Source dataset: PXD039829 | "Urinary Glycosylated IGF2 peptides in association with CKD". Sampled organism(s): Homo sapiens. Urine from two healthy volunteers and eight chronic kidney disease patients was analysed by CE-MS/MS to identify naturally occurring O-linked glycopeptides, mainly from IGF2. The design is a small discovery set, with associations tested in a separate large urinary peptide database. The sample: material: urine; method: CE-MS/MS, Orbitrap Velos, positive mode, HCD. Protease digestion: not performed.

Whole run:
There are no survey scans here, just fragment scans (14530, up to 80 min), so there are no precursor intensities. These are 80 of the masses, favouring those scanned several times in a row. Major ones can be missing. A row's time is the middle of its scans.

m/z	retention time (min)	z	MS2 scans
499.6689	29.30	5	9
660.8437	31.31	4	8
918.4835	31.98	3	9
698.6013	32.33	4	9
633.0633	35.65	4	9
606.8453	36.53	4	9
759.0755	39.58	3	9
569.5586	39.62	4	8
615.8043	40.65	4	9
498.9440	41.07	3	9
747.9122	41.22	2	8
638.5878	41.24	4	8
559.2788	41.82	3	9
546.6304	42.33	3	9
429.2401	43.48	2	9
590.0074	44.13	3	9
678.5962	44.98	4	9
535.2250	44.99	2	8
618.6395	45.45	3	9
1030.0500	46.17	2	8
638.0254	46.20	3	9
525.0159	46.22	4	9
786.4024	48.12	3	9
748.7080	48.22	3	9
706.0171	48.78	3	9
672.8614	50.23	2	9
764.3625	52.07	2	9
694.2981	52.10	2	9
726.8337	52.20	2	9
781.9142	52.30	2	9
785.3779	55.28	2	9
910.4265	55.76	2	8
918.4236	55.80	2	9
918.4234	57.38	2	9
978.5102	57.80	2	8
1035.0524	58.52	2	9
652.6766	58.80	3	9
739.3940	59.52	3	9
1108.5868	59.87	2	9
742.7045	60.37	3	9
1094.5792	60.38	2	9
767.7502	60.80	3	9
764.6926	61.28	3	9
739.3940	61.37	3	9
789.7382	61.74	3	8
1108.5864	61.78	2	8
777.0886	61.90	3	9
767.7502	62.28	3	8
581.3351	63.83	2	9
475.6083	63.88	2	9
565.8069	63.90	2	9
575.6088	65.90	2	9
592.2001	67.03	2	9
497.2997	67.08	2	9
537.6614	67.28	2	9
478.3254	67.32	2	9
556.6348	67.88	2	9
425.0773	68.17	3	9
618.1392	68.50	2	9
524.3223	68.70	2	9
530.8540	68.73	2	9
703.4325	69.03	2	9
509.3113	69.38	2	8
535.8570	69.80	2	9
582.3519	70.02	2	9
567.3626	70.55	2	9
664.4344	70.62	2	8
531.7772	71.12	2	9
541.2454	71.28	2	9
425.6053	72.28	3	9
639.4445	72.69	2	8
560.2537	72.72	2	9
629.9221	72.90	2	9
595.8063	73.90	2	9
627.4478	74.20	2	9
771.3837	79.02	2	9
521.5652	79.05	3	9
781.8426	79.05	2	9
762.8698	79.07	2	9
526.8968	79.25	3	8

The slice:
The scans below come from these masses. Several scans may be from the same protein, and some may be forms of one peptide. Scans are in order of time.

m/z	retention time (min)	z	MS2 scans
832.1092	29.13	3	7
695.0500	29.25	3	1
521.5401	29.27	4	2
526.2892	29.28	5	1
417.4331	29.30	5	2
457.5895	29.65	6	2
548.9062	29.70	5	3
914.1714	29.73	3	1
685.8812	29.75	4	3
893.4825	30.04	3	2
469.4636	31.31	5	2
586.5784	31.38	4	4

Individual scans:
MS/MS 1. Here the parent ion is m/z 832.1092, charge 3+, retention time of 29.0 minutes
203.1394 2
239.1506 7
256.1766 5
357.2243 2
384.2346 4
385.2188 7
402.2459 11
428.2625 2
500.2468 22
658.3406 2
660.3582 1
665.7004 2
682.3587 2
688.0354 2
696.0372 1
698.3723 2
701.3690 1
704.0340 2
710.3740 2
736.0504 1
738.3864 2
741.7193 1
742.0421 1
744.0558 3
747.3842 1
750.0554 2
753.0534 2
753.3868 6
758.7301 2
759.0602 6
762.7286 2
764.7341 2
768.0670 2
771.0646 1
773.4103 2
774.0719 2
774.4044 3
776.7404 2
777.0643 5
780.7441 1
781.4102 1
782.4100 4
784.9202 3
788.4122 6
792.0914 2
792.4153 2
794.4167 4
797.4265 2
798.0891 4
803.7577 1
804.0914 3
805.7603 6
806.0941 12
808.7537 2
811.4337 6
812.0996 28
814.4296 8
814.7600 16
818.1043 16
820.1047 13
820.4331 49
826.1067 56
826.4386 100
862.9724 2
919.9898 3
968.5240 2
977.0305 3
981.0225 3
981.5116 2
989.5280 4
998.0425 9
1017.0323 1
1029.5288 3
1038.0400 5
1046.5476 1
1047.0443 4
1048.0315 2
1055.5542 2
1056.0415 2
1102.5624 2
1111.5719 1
Top candidate: VREDRGGRRVHRFQSPAGTEAL - 0.90
Fragment matches: y(2) 203.1394; y(7) 658.3406; y(14)²⁺ 784.9202; y(15)²⁺ 862.9724; y(17)²⁺ 919.9898; y(18)²⁺ 998.0425; y(19)²⁺ 1055.5542; y(19)³⁺ 704.0340; b(2) 256.1766; b(3) 385.2188; b(4) 500.2468; y(18)-NH3²⁺ 989.5280; y(19)-H2O²⁺ 1046.5476; y(19)-NH3²⁺ 1047.0443; y(20)-NH3²⁺ 1111.5719; b(2)-NH3 239.1506; a(3) 357.2243; parent-H2O³⁺ 826.1067; parent-NH3³⁺ 826.4386

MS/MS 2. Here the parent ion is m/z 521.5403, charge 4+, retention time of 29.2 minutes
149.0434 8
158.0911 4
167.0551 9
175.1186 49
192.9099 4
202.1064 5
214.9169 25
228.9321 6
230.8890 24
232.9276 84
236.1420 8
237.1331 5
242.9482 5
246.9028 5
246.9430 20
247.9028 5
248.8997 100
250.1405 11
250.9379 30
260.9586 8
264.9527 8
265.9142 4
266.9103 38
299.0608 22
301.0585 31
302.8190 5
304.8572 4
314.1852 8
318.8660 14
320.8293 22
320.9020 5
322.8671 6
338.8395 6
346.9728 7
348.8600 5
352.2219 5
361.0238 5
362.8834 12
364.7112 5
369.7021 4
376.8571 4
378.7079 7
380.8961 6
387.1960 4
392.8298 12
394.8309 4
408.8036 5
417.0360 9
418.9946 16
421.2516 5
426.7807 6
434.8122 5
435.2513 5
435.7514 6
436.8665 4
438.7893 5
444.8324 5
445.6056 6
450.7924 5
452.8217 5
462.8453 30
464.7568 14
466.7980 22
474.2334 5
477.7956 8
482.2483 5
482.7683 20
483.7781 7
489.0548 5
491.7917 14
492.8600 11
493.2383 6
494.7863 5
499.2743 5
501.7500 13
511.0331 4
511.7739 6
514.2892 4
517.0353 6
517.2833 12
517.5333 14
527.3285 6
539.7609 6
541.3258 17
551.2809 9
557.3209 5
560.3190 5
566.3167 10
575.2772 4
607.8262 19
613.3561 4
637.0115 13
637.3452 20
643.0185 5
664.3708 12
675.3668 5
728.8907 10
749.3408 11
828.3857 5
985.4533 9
Top candidate: RRGEKELLVPRSSTSPDR - 0.99
Fragment matches: y(1) 175.1186; y(3) 387.1960; y(4) 474.2334; y(5) 575.2772; y(7) 749.3408; y(9)²⁺ 501.7500; y(10)²⁺ 551.2809; y(11)²⁺ 607.8262; y(12)²⁺ 664.3708; y(13)²⁺ 728.8907; y(17)³⁺ 643.0185; b(4) 499.2743; b(4)²⁺ 250.1405; b(5)²⁺ 314.1852; b(6)²⁺ 378.7079; b(7)²⁺ 435.2513; b(8)²⁺ 491.7917; b(9)²⁺ 541.3258; b(11)³⁺ 445.6056; b(15)³⁺ 566.3167; b(17)³⁺ 637.0115; y(1)-NH3 158.0911; y(9)-NH3 985.4533; y(9)-NH3²⁺ 493.2383; b(3)-H2O 352.2219; b(4)-NH3 482.2483; b(6)-H2O²⁺ 369.7021; parent-H2O⁴⁺ 517.0353; parent-NH3⁴⁺ 517.2833; b(7)²⁺+i 435.7514; parent-NH3⁴⁺+i 517.5333; b(17)³⁺+i 637.3452

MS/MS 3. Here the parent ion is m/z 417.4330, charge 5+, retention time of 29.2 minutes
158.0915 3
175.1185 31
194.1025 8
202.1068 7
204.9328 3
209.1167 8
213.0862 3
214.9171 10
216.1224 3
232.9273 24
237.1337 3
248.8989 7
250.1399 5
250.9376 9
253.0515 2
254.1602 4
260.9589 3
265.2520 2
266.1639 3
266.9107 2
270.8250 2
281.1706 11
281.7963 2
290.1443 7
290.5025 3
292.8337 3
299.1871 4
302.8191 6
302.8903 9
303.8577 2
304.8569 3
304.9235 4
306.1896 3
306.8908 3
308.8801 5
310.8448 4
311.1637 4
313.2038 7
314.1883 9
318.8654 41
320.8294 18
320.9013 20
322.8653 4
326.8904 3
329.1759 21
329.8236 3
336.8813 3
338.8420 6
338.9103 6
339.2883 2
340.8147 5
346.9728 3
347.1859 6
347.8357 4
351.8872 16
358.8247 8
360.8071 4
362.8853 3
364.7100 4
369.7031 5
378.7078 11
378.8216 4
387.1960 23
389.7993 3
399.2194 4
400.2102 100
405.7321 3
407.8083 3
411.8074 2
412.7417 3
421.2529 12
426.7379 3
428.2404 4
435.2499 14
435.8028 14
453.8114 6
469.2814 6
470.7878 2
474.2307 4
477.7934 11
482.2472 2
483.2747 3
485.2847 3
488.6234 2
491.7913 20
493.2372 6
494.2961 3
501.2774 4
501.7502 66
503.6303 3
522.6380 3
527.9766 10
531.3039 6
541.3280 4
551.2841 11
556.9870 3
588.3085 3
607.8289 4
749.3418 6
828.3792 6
Same neutral mass as scan 2, at another charge and at about the same time. Recurring here: scan 2's b(9)²⁺, y(1), y(3), y(4), y(7), y(9)²⁺, y(10)²⁺ and y(11)²⁺.
Top candidate: RRGEKELLVPRSSTSPDR - 0.99
Fragment matches: y(1) 175.1185; y(2) 290.1443; y(3) 387.1960; y(3)²⁺ 194.1025; y(4) 474.2307; y(7) 749.3418; y(9)²⁺ 501.7502; y(10)²⁺ 551.2841; y(11)²⁺ 607.8289; b(4)²⁺ 250.1399; b(5)²⁺ 314.1883; b(6)²⁺ 378.7078; b(7)²⁺ 435.2499; b(7)³⁺ 290.5025; b(8)²⁺ 491.7913; b(9)²⁺ 541.3280; b(13)³⁺ 503.6303; y(1)-NH3 158.0915; y(9)-NH3²⁺ 493.2372; b(4)-NH3 482.2472; b(6)-H2O²⁺ 369.7031; b(7)-NH3²⁺ 426.7379; b(8)-NH3²⁺ 483.2747

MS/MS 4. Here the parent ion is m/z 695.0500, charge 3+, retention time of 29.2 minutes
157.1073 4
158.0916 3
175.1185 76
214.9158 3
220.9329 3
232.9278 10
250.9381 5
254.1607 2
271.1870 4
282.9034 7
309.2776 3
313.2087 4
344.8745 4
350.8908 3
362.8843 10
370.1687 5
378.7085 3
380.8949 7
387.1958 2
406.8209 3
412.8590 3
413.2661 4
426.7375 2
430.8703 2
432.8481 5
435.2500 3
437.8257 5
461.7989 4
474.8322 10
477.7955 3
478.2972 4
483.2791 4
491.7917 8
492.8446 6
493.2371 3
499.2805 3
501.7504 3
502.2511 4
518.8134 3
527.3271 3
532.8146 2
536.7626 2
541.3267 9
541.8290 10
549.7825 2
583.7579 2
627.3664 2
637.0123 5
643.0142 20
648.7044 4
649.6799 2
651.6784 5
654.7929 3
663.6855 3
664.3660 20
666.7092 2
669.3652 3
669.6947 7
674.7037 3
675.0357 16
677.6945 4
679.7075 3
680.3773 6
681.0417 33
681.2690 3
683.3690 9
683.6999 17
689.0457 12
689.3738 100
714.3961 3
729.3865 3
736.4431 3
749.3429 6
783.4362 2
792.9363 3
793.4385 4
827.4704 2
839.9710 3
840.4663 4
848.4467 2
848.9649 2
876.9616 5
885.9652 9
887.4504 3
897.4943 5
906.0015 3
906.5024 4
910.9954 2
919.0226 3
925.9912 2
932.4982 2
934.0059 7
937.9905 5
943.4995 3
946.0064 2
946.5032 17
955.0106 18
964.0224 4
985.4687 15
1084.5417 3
The same neutral mass as scan 3, in a different charge state and at about the same time. Recurring here: scan 3's b(6)²⁺, b(7)²⁺, b(8)²⁺, b(9)²⁺, y(1), y(3), y(7) and y(9)²⁺.
Top candidate: RRGEKELLVPRSSTSPDR - 0.99
Fragment matches: y(1) 175.1185; y(3) 387.1958; y(7) 749.3429; y(9)²⁺ 501.7504; y(12)²⁺ 664.3660; y(14)²⁺ 792.9363; y(16)²⁺ 885.9652; y(17)²⁺ 964.0224; y(17)³⁺ 643.0142; b(2) 313.2087; b(2)²⁺ 157.1073; b(4) 499.2805; b(5) 627.3664; b(6)²⁺ 378.7085; b(7)²⁺ 435.2500; b(8)²⁺ 491.7917; b(9)²⁺ 541.3267; b(15)²⁺ 848.9649; b(16)²⁺ 897.4943; b(17)²⁺ 955.0106; y(1)-NH3 158.0916; y(3)-NH3 370.1687; y(9)-NH3 985.4687; y(9)-NH3²⁺ 493.2371; y(10)-NH3 1084.5417; y(15)-H2O²⁺ 848.4467; y(16)-H2O²⁺ 876.9616; b(7)-NH3²⁺ 426.7375; b(8)-NH3²⁺ 483.2791; b(9)-NH3²⁺ 532.8146; b(15)-H2O²⁺ 839.9710; b(15)-NH3²⁺ 840.4663; b(17)-H2O²⁺ 946.0064; b(17)-NH3²⁺ 946.5032; parent-H2O³⁺ 689.0457; parent-NH3³⁺ 689.3738; internal PR 254.1607; y(9)²⁺+i 502.2511; b(9)²⁺+i 541.8290; y(14)²⁺+i 793.4385

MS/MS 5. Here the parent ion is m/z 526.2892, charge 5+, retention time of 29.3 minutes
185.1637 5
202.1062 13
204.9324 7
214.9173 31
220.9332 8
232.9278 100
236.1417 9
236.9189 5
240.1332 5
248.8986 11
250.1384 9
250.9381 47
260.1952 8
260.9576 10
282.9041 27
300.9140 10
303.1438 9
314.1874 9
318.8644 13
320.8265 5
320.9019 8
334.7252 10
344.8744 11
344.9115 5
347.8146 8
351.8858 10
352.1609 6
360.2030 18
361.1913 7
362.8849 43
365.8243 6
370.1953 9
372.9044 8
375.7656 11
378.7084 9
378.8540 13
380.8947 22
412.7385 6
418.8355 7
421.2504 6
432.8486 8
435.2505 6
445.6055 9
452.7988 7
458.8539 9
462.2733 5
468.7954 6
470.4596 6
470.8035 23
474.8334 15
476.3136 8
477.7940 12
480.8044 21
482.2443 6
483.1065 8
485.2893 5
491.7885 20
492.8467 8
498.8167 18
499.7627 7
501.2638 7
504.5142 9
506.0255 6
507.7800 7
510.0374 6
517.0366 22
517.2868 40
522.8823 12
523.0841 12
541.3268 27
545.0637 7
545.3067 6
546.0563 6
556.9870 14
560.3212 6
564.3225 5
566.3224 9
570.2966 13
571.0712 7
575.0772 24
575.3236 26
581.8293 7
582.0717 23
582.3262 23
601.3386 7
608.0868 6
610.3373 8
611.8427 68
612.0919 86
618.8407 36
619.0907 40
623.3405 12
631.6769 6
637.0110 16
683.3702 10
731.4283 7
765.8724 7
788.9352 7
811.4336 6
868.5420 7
Relative to scan 2, this peptide measures about 544.28 Da heavier. Recurring here: scan 2's b(5)²⁺, b(6)²⁺, b(7)²⁺, b(8)²⁺, b(9)²⁺, b(11)³⁺, b(15)³⁺ and b(17)³⁺.
Top candidate: RRGEKELLVPRSSTSPDRIFFH - 0.90
Fragment matches: y(2) 303.1438; y(5)²⁺ 360.2030; b(4)²⁺ 250.1384; b(5)²⁺ 314.1874; b(6)²⁺ 378.7084; b(7)²⁺ 435.2505; b(8)²⁺ 491.7885; b(9)²⁺ 541.3268; b(11)³⁺ 445.6055; b(15)³⁺ 566.3224; b(17)³⁺ 637.0110; b(4)-NH3 482.2443; b(5)-NH3 610.3373; b(6)-NH3²⁺ 370.1953; parent-NH3⁵⁺ 522.8823; parent-NH3⁵⁺+i 523.0841

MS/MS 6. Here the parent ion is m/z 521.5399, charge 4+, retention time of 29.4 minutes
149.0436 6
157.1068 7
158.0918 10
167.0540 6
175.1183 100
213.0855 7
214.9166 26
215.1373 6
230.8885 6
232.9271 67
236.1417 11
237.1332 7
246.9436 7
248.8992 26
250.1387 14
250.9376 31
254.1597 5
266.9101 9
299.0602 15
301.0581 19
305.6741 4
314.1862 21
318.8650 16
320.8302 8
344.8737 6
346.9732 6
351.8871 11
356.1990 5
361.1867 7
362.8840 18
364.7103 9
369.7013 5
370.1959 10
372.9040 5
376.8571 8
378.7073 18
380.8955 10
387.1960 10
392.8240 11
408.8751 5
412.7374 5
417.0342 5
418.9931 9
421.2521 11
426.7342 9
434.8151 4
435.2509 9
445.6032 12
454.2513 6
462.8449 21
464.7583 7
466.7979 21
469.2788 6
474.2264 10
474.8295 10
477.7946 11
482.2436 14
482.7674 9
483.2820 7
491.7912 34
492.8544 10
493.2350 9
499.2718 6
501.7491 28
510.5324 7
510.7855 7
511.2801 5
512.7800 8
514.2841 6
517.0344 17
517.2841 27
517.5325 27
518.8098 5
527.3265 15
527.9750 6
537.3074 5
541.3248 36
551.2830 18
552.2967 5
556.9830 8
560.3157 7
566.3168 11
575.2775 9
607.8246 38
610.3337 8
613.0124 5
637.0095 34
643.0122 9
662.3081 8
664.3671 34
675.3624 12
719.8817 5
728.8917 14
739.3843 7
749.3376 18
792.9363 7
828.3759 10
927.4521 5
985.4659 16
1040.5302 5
The same precursor as scan 2 and at about the same time. Shared peaks include that scan's y(5), y(7), y(9)²⁺, y(10)²⁺, y(11)²⁺, y(12)²⁺, y(13)²⁺ and y(17)³⁺.
Top candidate: RRGEKELLVPRSSTSPDR - 0.99
Fragment matches: y(1) 175.1183; y(3) 387.1960; y(4) 474.2264; y(5) 575.2775; y(6) 662.3081; y(7) 749.3376; y(9)²⁺ 501.7491; y(10)²⁺ 551.2830; y(11)²⁺ 607.8246; y(12)²⁺ 664.3671; y(13)²⁺ 728.8917; y(14)²⁺ 792.9363; y(17)³⁺ 643.0122; b(2)²⁺ 157.1068; b(4) 499.2718; b(4)²⁺ 250.1387; b(5)²⁺ 314.1862; b(6)²⁺ 378.7073; b(7)²⁺ 435.2509; b(8)²⁺ 491.7912; b(9)²⁺ 541.3248; b(11)³⁺ 445.6032; b(14)³⁺ 537.3074; b(15)³⁺ 566.3168; b(17)³⁺ 637.0095; y(1)-NH3 158.0918; y(9)-NH3 985.4659; y(9)-NH3²⁺ 493.2350; y(13)-H2O²⁺ 719.8817; b(4)-NH3 482.2436; b(5)-NH3 610.3337; b(5)-NH3²⁺ 305.6741; b(6)-NH3 739.3843; b(6)-H2O²⁺ 369.7013; b(6)-NH3²⁺ 370.1959; b(7)-NH3²⁺ 426.7342; b(8)-NH3²⁺ 483.2820; parent-H2O⁴⁺ 517.0344; parent-NH3⁴⁺ 517.2841; internal PD 213.0855; internal PR 254.1597; parent-NH3⁴⁺+i 517.5325

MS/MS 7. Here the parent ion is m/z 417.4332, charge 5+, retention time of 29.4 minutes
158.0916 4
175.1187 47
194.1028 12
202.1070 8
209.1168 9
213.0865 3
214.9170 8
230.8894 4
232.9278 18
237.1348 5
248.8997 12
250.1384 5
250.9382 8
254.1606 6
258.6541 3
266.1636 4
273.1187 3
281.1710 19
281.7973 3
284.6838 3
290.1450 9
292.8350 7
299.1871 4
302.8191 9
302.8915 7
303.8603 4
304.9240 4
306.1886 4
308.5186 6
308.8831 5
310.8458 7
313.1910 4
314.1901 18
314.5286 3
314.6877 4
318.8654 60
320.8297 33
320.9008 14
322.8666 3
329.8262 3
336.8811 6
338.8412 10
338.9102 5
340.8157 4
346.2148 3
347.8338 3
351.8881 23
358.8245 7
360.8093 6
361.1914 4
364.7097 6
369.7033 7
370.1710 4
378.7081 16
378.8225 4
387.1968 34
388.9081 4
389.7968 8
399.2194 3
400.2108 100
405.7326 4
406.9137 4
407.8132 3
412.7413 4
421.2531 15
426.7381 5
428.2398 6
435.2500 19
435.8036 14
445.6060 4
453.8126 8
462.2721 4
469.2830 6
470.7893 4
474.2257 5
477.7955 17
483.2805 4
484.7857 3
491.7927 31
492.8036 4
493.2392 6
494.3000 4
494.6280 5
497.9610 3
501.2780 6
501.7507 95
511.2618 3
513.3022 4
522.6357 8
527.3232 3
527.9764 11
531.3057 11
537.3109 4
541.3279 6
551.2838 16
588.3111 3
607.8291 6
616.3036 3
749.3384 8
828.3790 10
The same neutral mass as scan 6, in a different charge state and at about the same time. The peaks in common include scan 6's b(14)³⁺, y(1), y(3), y(4), y(7), y(9)²⁺, y(10)²⁺ and y(11)²⁺.
Top candidate: RRGEKELLVPRSSTSPDR - 0.99
Fragment matches: y(1) 175.1187; y(2) 290.1450; y(3) 387.1968; y(3)²⁺ 194.1028; y(4) 474.2257; y(7) 749.3384; y(9)²⁺ 501.7507; y(10)²⁺ 551.2838; y(11)²⁺ 607.8291; b(4)²⁺ 250.1384; b(5)²⁺ 314.1901; b(6)²⁺ 378.7081; b(7)²⁺ 435.2500; b(8)²⁺ 491.7927; b(9)²⁺ 541.3279; b(11)³⁺ 445.6060; b(14)³⁺ 537.3109; y(1)-NH3 158.0916; y(2)-NH3 273.1187; y(3)-NH3 370.1710; y(9)-NH3²⁺ 493.2392; b(6)-H2O²⁺ 369.7033; b(7)-NH3²⁺ 426.7381; b(8)-NH3²⁺ 483.2805; internal PRSSTS 616.3036

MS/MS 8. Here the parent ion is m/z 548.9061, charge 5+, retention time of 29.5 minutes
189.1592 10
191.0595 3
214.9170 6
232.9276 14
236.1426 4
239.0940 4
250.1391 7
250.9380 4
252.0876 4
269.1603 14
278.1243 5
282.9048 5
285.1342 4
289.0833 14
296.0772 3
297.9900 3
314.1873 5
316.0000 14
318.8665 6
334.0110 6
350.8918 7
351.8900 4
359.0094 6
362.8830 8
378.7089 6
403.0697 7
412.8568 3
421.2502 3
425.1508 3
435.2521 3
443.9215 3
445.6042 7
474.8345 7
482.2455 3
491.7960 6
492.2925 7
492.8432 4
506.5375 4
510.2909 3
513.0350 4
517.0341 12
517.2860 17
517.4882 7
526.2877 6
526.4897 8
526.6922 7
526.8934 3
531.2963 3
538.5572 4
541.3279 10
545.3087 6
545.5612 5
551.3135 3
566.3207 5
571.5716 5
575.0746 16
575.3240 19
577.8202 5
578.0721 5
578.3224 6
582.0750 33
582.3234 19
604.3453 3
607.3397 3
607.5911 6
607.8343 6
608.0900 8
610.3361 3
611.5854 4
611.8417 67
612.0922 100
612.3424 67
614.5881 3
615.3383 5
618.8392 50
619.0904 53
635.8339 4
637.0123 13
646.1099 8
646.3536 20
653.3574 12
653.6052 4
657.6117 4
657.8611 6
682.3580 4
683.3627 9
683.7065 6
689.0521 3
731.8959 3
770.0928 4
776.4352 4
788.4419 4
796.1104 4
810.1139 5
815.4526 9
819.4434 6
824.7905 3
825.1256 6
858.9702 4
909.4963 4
Against scan 5, this peptide measures about 113.08 Da heavier. Shared peaks include scan 5's b(5)²⁺, b(6)²⁺, b(7)²⁺, b(8)²⁺, b(9)²⁺, b(11)³⁺, b(15)³⁺ and b(17)³⁺.
Top candidate: RRGEKELLVPRSSTSPDRIFFHL - 0.90
Fragment matches: y(2) 269.1603; y(21)³⁺ 810.1139; b(4)²⁺ 250.1391; b(5)²⁺ 314.1873; b(6)²⁺ 378.7089; b(7)²⁺ 435.2521; b(8)²⁺ 491.7960; b(9)²⁺ 541.3279; b(11)³⁺ 445.6042; b(15)³⁺ 566.3207; b(17)³⁺ 637.0123; b(18)³⁺ 689.0521; b(21)³⁺ 824.7905; y(6)-NH3 815.4526; b(4)-NH3 482.2455; b(5)-NH3 610.3361; parent-H2O⁵⁺ 545.3087; b(21)³⁺+i 825.1256

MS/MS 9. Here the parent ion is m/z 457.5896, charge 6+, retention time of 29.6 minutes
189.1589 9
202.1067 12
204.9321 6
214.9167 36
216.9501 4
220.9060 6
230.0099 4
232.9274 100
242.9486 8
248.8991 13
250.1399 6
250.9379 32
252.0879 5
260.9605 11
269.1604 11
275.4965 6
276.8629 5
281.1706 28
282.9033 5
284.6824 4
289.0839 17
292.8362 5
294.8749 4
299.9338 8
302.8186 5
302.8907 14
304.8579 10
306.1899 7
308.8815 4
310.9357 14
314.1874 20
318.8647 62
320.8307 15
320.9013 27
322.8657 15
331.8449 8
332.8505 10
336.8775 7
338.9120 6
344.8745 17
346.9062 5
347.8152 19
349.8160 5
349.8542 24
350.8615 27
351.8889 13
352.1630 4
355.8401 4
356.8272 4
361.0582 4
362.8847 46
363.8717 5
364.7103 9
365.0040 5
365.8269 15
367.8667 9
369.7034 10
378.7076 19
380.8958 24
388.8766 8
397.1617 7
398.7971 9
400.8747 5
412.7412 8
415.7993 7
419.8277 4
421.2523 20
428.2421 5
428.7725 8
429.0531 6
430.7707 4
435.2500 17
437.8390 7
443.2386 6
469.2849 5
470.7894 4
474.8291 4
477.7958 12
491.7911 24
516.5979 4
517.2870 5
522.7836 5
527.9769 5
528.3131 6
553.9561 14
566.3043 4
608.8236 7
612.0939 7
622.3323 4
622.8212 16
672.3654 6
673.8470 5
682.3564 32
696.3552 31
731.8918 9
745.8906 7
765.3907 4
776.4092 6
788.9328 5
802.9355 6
Same neutral mass as scan 8, at another charge and at about the same time. Shared peaks include that scan's b(4)²⁺, b(5)²⁺, b(6)²⁺, b(7)²⁺, b(8)²⁺ and y(2).
Top candidate: RRGEKELLVPRSSTSPDRIFFHL - 0.90
Fragment matches: y(2) 269.1604; y(8)²⁺ 522.7836; y(9)²⁺ 566.3043; y(14)³⁺ 553.9561; b(4)²⁺ 250.1399; b(5)²⁺ 314.1874; b(6)²⁺ 378.7076; b(7)²⁺ 435.2500; b(8)²⁺ 491.7911; b(6)-H2O²⁺ 369.7034

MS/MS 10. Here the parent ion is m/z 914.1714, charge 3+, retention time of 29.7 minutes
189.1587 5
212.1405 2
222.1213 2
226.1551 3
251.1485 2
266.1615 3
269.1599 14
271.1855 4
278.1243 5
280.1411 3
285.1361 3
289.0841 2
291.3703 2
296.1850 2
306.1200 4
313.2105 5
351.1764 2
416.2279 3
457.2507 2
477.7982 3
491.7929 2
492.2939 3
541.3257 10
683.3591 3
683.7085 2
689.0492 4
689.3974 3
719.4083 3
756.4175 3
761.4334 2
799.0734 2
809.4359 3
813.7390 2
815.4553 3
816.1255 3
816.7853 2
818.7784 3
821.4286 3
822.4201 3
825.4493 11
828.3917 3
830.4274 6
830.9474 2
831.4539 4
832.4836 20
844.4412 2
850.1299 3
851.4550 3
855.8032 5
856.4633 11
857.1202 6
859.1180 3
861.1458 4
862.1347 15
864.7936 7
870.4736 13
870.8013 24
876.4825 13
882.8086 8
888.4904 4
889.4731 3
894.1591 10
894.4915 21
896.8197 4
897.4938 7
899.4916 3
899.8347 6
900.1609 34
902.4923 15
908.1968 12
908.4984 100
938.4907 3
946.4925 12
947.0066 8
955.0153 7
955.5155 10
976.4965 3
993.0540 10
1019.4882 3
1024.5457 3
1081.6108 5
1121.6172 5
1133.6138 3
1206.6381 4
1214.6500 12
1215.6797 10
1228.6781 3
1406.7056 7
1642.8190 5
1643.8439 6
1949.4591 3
Same neutral mass as scan 8, at another charge and at about the same time. Recurring here: scan 8's b(8)²⁺, b(9)²⁺ and y(2).
Top candidate: RRGEKELLVPRSSTSPDRIFFHL - 0.90
Fragment matches: y(2) 269.1599; y(3) 416.2279; y(6) 832.4836; y(12) 1406.7056; y(14)²⁺ 830.4274; y(17)²⁺ 993.0540; y(19)²⁺ 1121.6172; y(21)²⁺ 1214.6500; y(22)³⁺ 862.1347; b(2) 313.2105; b(6) 756.4175; b(8)²⁺ 491.7929; b(9)²⁺ 541.3257; b(16)²⁺ 897.4938; b(17)²⁺ 955.0153; y(2)-H2O 251.1485; y(6)-NH3 815.4553; y(14)-NH3 1642.8190; y(14)-H2O²⁺ 821.4286; b(2)-NH3 296.1850; b(16)-H2O²⁺ 888.4904; b(17)-NH3²⁺ 946.4925; b(18)-NH3²⁺ 1024.5457; parent-NH3³⁺ 908.4984; b(17)²⁺+i 955.5155

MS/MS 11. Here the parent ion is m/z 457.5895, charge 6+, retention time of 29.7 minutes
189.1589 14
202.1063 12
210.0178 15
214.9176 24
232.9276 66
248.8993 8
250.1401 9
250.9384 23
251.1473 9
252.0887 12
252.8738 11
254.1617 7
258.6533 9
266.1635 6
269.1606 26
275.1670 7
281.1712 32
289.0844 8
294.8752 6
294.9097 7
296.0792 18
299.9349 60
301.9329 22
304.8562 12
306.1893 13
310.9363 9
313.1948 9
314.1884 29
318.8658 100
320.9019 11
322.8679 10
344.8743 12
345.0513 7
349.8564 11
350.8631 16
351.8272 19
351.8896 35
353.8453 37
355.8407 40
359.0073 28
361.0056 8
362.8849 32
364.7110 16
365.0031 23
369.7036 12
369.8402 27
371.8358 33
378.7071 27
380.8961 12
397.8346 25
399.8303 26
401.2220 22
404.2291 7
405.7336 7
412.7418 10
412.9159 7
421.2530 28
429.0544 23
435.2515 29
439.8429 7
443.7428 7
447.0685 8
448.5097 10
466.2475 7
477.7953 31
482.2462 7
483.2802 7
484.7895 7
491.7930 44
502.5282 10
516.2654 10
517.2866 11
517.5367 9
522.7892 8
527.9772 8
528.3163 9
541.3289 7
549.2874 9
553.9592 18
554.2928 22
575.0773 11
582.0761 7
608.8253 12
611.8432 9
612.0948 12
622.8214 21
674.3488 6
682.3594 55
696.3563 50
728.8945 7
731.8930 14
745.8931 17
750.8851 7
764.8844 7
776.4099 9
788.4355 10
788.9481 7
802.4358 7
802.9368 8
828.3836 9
Same precursor as scan 9 and at about the same time. Shared peaks include scan 9's b(4)²⁺, b(5)²⁺, b(6)²⁺, b(7)²⁺, b(8)²⁺, y(2), y(8)²⁺ and y(14)³⁺.
Top candidate: RRGEKELLVPRSSTSPDRIFFHL - 0.90
Fragment matches: y(2) 269.1606; y(8)²⁺ 522.7892; y(14)³⁺ 553.9592; b(4)²⁺ 250.1401; b(5)²⁺ 314.1884; b(6)²⁺ 378.7071; b(7)²⁺ 435.2515; b(8)²⁺ 491.7930; b(9)²⁺ 541.3289; b(4)-NH3 482.2462; b(6)-H2O²⁺ 369.7036; b(8)-NH3²⁺ 483.2802; y(14)³⁺+i 554.2928

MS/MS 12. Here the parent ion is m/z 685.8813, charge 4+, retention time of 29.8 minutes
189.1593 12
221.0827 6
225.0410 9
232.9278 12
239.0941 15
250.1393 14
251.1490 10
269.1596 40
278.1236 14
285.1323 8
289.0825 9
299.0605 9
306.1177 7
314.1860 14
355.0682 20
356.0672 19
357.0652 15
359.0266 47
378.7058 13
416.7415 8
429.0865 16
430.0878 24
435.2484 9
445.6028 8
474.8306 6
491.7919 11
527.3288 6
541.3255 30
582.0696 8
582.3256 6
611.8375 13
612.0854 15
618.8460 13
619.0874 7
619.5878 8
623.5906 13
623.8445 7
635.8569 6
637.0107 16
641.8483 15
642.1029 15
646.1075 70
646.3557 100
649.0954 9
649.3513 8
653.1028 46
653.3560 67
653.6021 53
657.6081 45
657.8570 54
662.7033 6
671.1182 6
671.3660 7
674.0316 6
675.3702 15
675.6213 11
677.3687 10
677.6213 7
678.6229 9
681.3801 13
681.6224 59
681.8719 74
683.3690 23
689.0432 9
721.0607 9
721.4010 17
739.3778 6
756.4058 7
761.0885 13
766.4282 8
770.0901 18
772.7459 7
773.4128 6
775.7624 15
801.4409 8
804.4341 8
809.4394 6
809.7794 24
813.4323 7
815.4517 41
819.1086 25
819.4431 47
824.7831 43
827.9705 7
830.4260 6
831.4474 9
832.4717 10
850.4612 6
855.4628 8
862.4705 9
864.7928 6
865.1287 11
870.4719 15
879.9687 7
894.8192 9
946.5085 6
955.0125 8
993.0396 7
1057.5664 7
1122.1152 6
The same neutral mass as scan 8, at another charge and at about the same time. Recurring here: that scan's b(7)²⁺, b(8)²⁺, b(9)²⁺, b(11)³⁺, b(17)³⁺, b(18)³⁺, b(21)³⁺ and y(2).
Top candidate: RRGEKELLVPRSSTSPDRIFFHL - 0.99
Fragment matches: y(2) 269.1596; y(6) 832.4717; y(6)²⁺ 416.7415; y(14)²⁺ 830.4260; y(15)²⁺ 879.9687; y(17)²⁺ 993.0396; y(18)²⁺ 1057.5664; b(4)²⁺ 250.1393; b(5)²⁺ 314.1860; b(6) 756.4058; b(6)²⁺ 378.7058; b(7)²⁺ 435.2484; b(8)²⁺ 491.7919; b(9)²⁺ 541.3255; b(11)³⁺ 445.6028; b(17)²⁺ 955.0125; b(17)³⁺ 637.0107; b(18)³⁺ 689.0432; b(20)³⁺ 775.7624; b(21)³⁺ 824.7831; b(22)³⁺ 870.4719; y(2)-H2O 251.1490; y(6)-NH3 815.4517; b(6)-NH3 739.3778; b(17)-NH3²⁺ 946.5085; parent-H2O⁴⁺ 681.3801; parent-NH3⁴⁺ 681.6224; parent-NH3⁴⁺+i 681.8719

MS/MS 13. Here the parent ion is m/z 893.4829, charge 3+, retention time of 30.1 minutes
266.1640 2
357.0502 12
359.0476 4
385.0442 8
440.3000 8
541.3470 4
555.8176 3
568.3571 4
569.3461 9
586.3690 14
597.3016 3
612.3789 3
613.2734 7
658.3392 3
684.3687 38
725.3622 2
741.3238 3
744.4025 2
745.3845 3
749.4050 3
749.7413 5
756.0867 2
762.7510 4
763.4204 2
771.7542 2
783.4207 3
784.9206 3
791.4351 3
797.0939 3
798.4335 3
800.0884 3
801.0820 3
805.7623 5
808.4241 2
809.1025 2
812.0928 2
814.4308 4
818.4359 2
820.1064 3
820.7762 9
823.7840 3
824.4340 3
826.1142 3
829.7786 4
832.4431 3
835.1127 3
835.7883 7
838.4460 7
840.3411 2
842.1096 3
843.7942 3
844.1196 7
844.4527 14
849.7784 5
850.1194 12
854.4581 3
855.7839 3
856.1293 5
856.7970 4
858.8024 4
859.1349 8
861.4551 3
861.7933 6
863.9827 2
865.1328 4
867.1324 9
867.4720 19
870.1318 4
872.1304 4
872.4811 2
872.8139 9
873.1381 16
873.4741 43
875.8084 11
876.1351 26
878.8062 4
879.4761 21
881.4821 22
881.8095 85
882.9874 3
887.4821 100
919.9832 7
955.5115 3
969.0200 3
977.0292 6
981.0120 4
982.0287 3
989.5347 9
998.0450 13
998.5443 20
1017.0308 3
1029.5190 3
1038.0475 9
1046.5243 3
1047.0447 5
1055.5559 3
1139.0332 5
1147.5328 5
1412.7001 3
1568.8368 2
Compared with scan 1, the neutral mass is about 184.12 Da heavier. Recurring here: that scan's y(7), y(14)²⁺, y(17)²⁺, y(18)²⁺ and y(19)²⁺. Moved by the same mass: that scan's b(2) to 440.3000 (b(4) here), b(3) to 569.3461 (b(5) here), b(4) to 684.3687 (b(6) here).
Top candidate: ALVREDRGGRRVHRFQSPAGTEAL - 0.90
Fragment matches: y(7) 658.3392; y(8) 745.3845; y(13) 1412.7001; y(14) 1568.8368; y(14)²⁺ 784.9206; y(17)²⁺ 919.9832; y(18)²⁺ 998.0450; y(19)²⁺ 1055.5559; b(4) 440.3000; b(5) 569.3461; b(6) 684.3687; b(10)²⁺ 555.8176; y(15)-NH3²⁺ 854.4581; y(18)-NH3²⁺ 989.5347; y(19)-NH3²⁺ 1047.0447; b(8)-H2O 879.4761; a(5) 541.3470; parent-H2O³⁺ 887.4821; y(18)²⁺+i 998.5443

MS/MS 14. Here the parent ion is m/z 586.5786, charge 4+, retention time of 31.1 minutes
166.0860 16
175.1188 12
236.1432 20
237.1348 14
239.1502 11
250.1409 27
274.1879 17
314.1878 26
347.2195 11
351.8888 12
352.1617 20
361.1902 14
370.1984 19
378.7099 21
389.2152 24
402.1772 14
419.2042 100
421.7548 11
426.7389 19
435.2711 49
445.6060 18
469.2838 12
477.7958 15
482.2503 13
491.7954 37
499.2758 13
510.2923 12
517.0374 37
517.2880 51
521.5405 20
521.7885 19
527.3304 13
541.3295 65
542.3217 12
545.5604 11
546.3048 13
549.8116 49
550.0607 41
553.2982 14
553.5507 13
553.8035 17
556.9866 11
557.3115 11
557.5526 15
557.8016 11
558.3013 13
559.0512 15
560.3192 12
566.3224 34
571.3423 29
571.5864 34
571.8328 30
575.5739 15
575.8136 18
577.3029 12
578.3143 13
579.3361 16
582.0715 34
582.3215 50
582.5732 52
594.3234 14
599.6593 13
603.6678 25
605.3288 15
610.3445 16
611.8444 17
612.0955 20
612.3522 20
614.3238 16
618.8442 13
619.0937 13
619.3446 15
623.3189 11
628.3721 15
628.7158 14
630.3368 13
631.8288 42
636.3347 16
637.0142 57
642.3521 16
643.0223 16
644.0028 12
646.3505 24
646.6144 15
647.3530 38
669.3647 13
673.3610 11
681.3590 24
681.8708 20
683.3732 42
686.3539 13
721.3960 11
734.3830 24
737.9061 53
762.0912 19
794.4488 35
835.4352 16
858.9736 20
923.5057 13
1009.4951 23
Against scan 2, the neutral mass is about 260.15 Da heavier. Shared peaks include scan 2's b(4)²⁺, b(5)²⁺, b(6)²⁺, b(8)²⁺, b(9)²⁺, b(11)³⁺, b(15)³⁺ and b(17)³⁺. Moved by the same mass: scan 2's y(1) to 435.2711 (y(3) here), y(3) to 647.3530 (y(5) here), y(4) to 734.3830 (y(6) here), y(5) to 835.4352 (y(7) here), y(7) to 1009.4951 (y(9) here).
Top candidate: RRGEKELLVPRSSTSPDRIF - 0.99
Fragment matches: y(1) 166.0860; y(3) 435.2711; y(5) 647.3530; y(6) 734.3830; y(7) 835.4352; y(9) 1009.4951; y(11)²⁺ 631.8288; y(12)²⁺ 681.3590; y(13)²⁺ 737.9061; y(14)²⁺ 794.4488; y(15)²⁺ 858.9736; b(4) 499.2758; b(4)²⁺ 250.1409; b(5)²⁺ 314.1878; b(6)²⁺ 378.7099; b(8)²⁺ 491.7954; b(9)²⁺ 541.3295; b(11)³⁺ 445.6060; b(15)³⁺ 566.3224; b(17)³⁺ 637.0142; y(11)-NH3²⁺ 623.3189; b(4)-NH3 482.2503; b(5)-NH3 610.3445; b(6)-NH3²⁺ 370.1984; b(7)-NH3²⁺ 426.7389; parent-H2O⁴⁺ 582.0715; parent-NH3⁴⁺ 582.3215; parent-NH3⁴⁺+i 582.5732

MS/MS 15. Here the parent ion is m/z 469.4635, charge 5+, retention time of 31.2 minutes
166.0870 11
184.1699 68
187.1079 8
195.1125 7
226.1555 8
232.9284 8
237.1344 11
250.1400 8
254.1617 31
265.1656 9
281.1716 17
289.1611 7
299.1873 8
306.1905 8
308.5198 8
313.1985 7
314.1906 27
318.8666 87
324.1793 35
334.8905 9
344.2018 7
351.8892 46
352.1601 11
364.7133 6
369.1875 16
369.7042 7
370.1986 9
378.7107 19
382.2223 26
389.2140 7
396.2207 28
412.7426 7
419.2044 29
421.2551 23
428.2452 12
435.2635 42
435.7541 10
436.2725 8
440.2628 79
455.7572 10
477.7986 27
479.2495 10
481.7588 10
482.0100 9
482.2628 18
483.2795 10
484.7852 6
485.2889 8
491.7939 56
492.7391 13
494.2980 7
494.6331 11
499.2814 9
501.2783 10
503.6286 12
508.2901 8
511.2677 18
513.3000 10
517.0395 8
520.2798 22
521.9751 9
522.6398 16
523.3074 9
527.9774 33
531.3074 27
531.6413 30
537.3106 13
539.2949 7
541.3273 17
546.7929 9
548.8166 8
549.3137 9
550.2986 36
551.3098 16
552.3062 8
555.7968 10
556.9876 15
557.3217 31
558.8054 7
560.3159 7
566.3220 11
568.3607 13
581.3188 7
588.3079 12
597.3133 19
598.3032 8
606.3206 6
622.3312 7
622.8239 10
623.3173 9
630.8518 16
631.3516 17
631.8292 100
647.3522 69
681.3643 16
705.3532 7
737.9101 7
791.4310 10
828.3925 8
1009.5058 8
The same neutral mass as scan 14, at another charge and at about the same time. Recurring here: that scan's b(9)²⁺, b(15)³⁺, y(1), y(5), y(9), y(11)²⁺, y(12)²⁺ and y(13)²⁺.
Top candidate: RRGEKELLVPRSSTSPDRIF - 0.99
Fragment matches: y(1) 166.0870; y(4) 550.2986; y(5) 647.3522; y(5)²⁺ 324.1793; y(9) 1009.5058; y(11)²⁺ 631.8292; y(12)²⁺ 681.3643; y(13)²⁺ 737.9101; b(4) 499.2814; b(4)²⁺ 250.1400; b(5)²⁺ 314.1906; b(6)²⁺ 378.7107; b(8)²⁺ 491.7939; b(9)²⁺ 541.3273; b(13)³⁺ 503.6286; b(14)³⁺ 537.3106; b(15)³⁺ 566.3220; y(11)-H2O²⁺ 622.8239; y(11)-NH3²⁺ 623.3173; b(6)-H2O²⁺ 369.7042; b(6)-NH3²⁺ 370.1986; b(8)-NH3²⁺ 483.2795; internal PDR 369.1875; internal VPRS 440.2628

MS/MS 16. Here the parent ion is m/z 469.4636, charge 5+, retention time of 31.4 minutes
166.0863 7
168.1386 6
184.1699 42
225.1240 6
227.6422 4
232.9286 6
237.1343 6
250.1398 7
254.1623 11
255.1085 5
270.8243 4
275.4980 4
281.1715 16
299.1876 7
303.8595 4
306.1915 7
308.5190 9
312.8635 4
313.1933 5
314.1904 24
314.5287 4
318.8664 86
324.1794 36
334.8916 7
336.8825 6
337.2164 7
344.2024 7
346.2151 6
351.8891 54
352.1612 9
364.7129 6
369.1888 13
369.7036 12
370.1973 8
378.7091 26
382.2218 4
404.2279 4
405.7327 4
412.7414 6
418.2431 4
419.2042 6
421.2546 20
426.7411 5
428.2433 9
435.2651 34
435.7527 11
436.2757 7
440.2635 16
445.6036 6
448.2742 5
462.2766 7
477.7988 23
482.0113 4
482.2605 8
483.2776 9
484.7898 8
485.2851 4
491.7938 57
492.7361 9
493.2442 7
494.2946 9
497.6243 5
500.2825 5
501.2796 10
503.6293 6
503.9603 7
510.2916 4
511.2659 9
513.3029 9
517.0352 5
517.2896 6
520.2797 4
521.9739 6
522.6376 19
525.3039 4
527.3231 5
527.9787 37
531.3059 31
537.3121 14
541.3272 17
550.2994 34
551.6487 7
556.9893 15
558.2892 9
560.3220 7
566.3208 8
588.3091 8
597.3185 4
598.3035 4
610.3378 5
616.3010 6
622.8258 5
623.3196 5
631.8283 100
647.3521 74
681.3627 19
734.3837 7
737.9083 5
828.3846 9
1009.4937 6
The same precursor as scan 15 and at about the same time. The peaks in common include that scan's y(1), y(4), y(5), y(5)²⁺, y(9), y(11)²⁺, y(12)²⁺ and y(13)²⁺.
Top candidate: RRGEKELLVPRSSTSPDRIF - 0.99
Fragment matches: y(1) 166.0863; y(4) 550.2994; y(5) 647.3521; y(5)²⁺ 324.1794; y(6) 734.3837; y(9) 1009.4937; y(11)²⁺ 631.8283; y(12)²⁺ 681.3627; y(13)²⁺ 737.9083; b(4)²⁺ 250.1398; b(5)²⁺ 314.1904; b(6)²⁺ 378.7091; b(8)²⁺ 491.7938; b(9)²⁺ 541.3272; b(11)³⁺ 445.6036; b(13)³⁺ 503.6293; b(14)³⁺ 537.3121; b(15)³⁺ 566.3208; y(3)-NH3 418.2431; y(11)-H2O²⁺ 622.8258; y(11)-NH3²⁺ 623.3196; b(5)-NH3 610.3378; b(6)-H2O²⁺ 369.7036; b(6)-NH3²⁺ 370.1973; b(7)-NH3²⁺ 426.7411; b(8)-NH3²⁺ 483.2776; internal PR 254.1623; internal PDR 369.1888; internal VPRS 440.2635; internal PRSSTS 616.3010; b(13)³⁺+i 503.9603

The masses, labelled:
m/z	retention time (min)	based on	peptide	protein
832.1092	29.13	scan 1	VREDRGGRRVHRFQSPAGTEAL	A1BG
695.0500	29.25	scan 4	RRGEKELLVPRSSTSPDR	A1BG
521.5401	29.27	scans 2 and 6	RRGEKELLVPRSSTSPDR	A1BG
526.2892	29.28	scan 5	RRGEKELLVPRSSTSPDRIFFH	A1BG
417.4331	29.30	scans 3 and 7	RRGEKELLVPRSSTSPDR	A1BG
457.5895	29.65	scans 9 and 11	RRGEKELLVPRSSTSPDRIFFHL	A1BG
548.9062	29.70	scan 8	RRGEKELLVPRSSTSPDRIFFHL	A1BG
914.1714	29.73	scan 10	RRGEKELLVPRSSTSPDRIFFHL	A1BG
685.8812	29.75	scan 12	RRGEKELLVPRSSTSPDRIFFHL	A1BG
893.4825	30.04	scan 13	ALVREDRGGRRVHRFQSPAGTEAL	A1BG
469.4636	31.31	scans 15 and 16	RRGEKELLVPRSSTSPDRIF	A1BG
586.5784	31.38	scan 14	RRGEKELLVPRSSTSPDRIF	A1BG

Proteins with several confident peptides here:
- Scans 1, 2, 3, 4, 5, 6, 7, 8, 9, 10, 11, 12, 13, 14, 15 and 16: 6 peptides of Alpha-1B-glycoprotein (A1BG, P04217). These scans cover residues 244-266 and 335-358 of its 495 residues.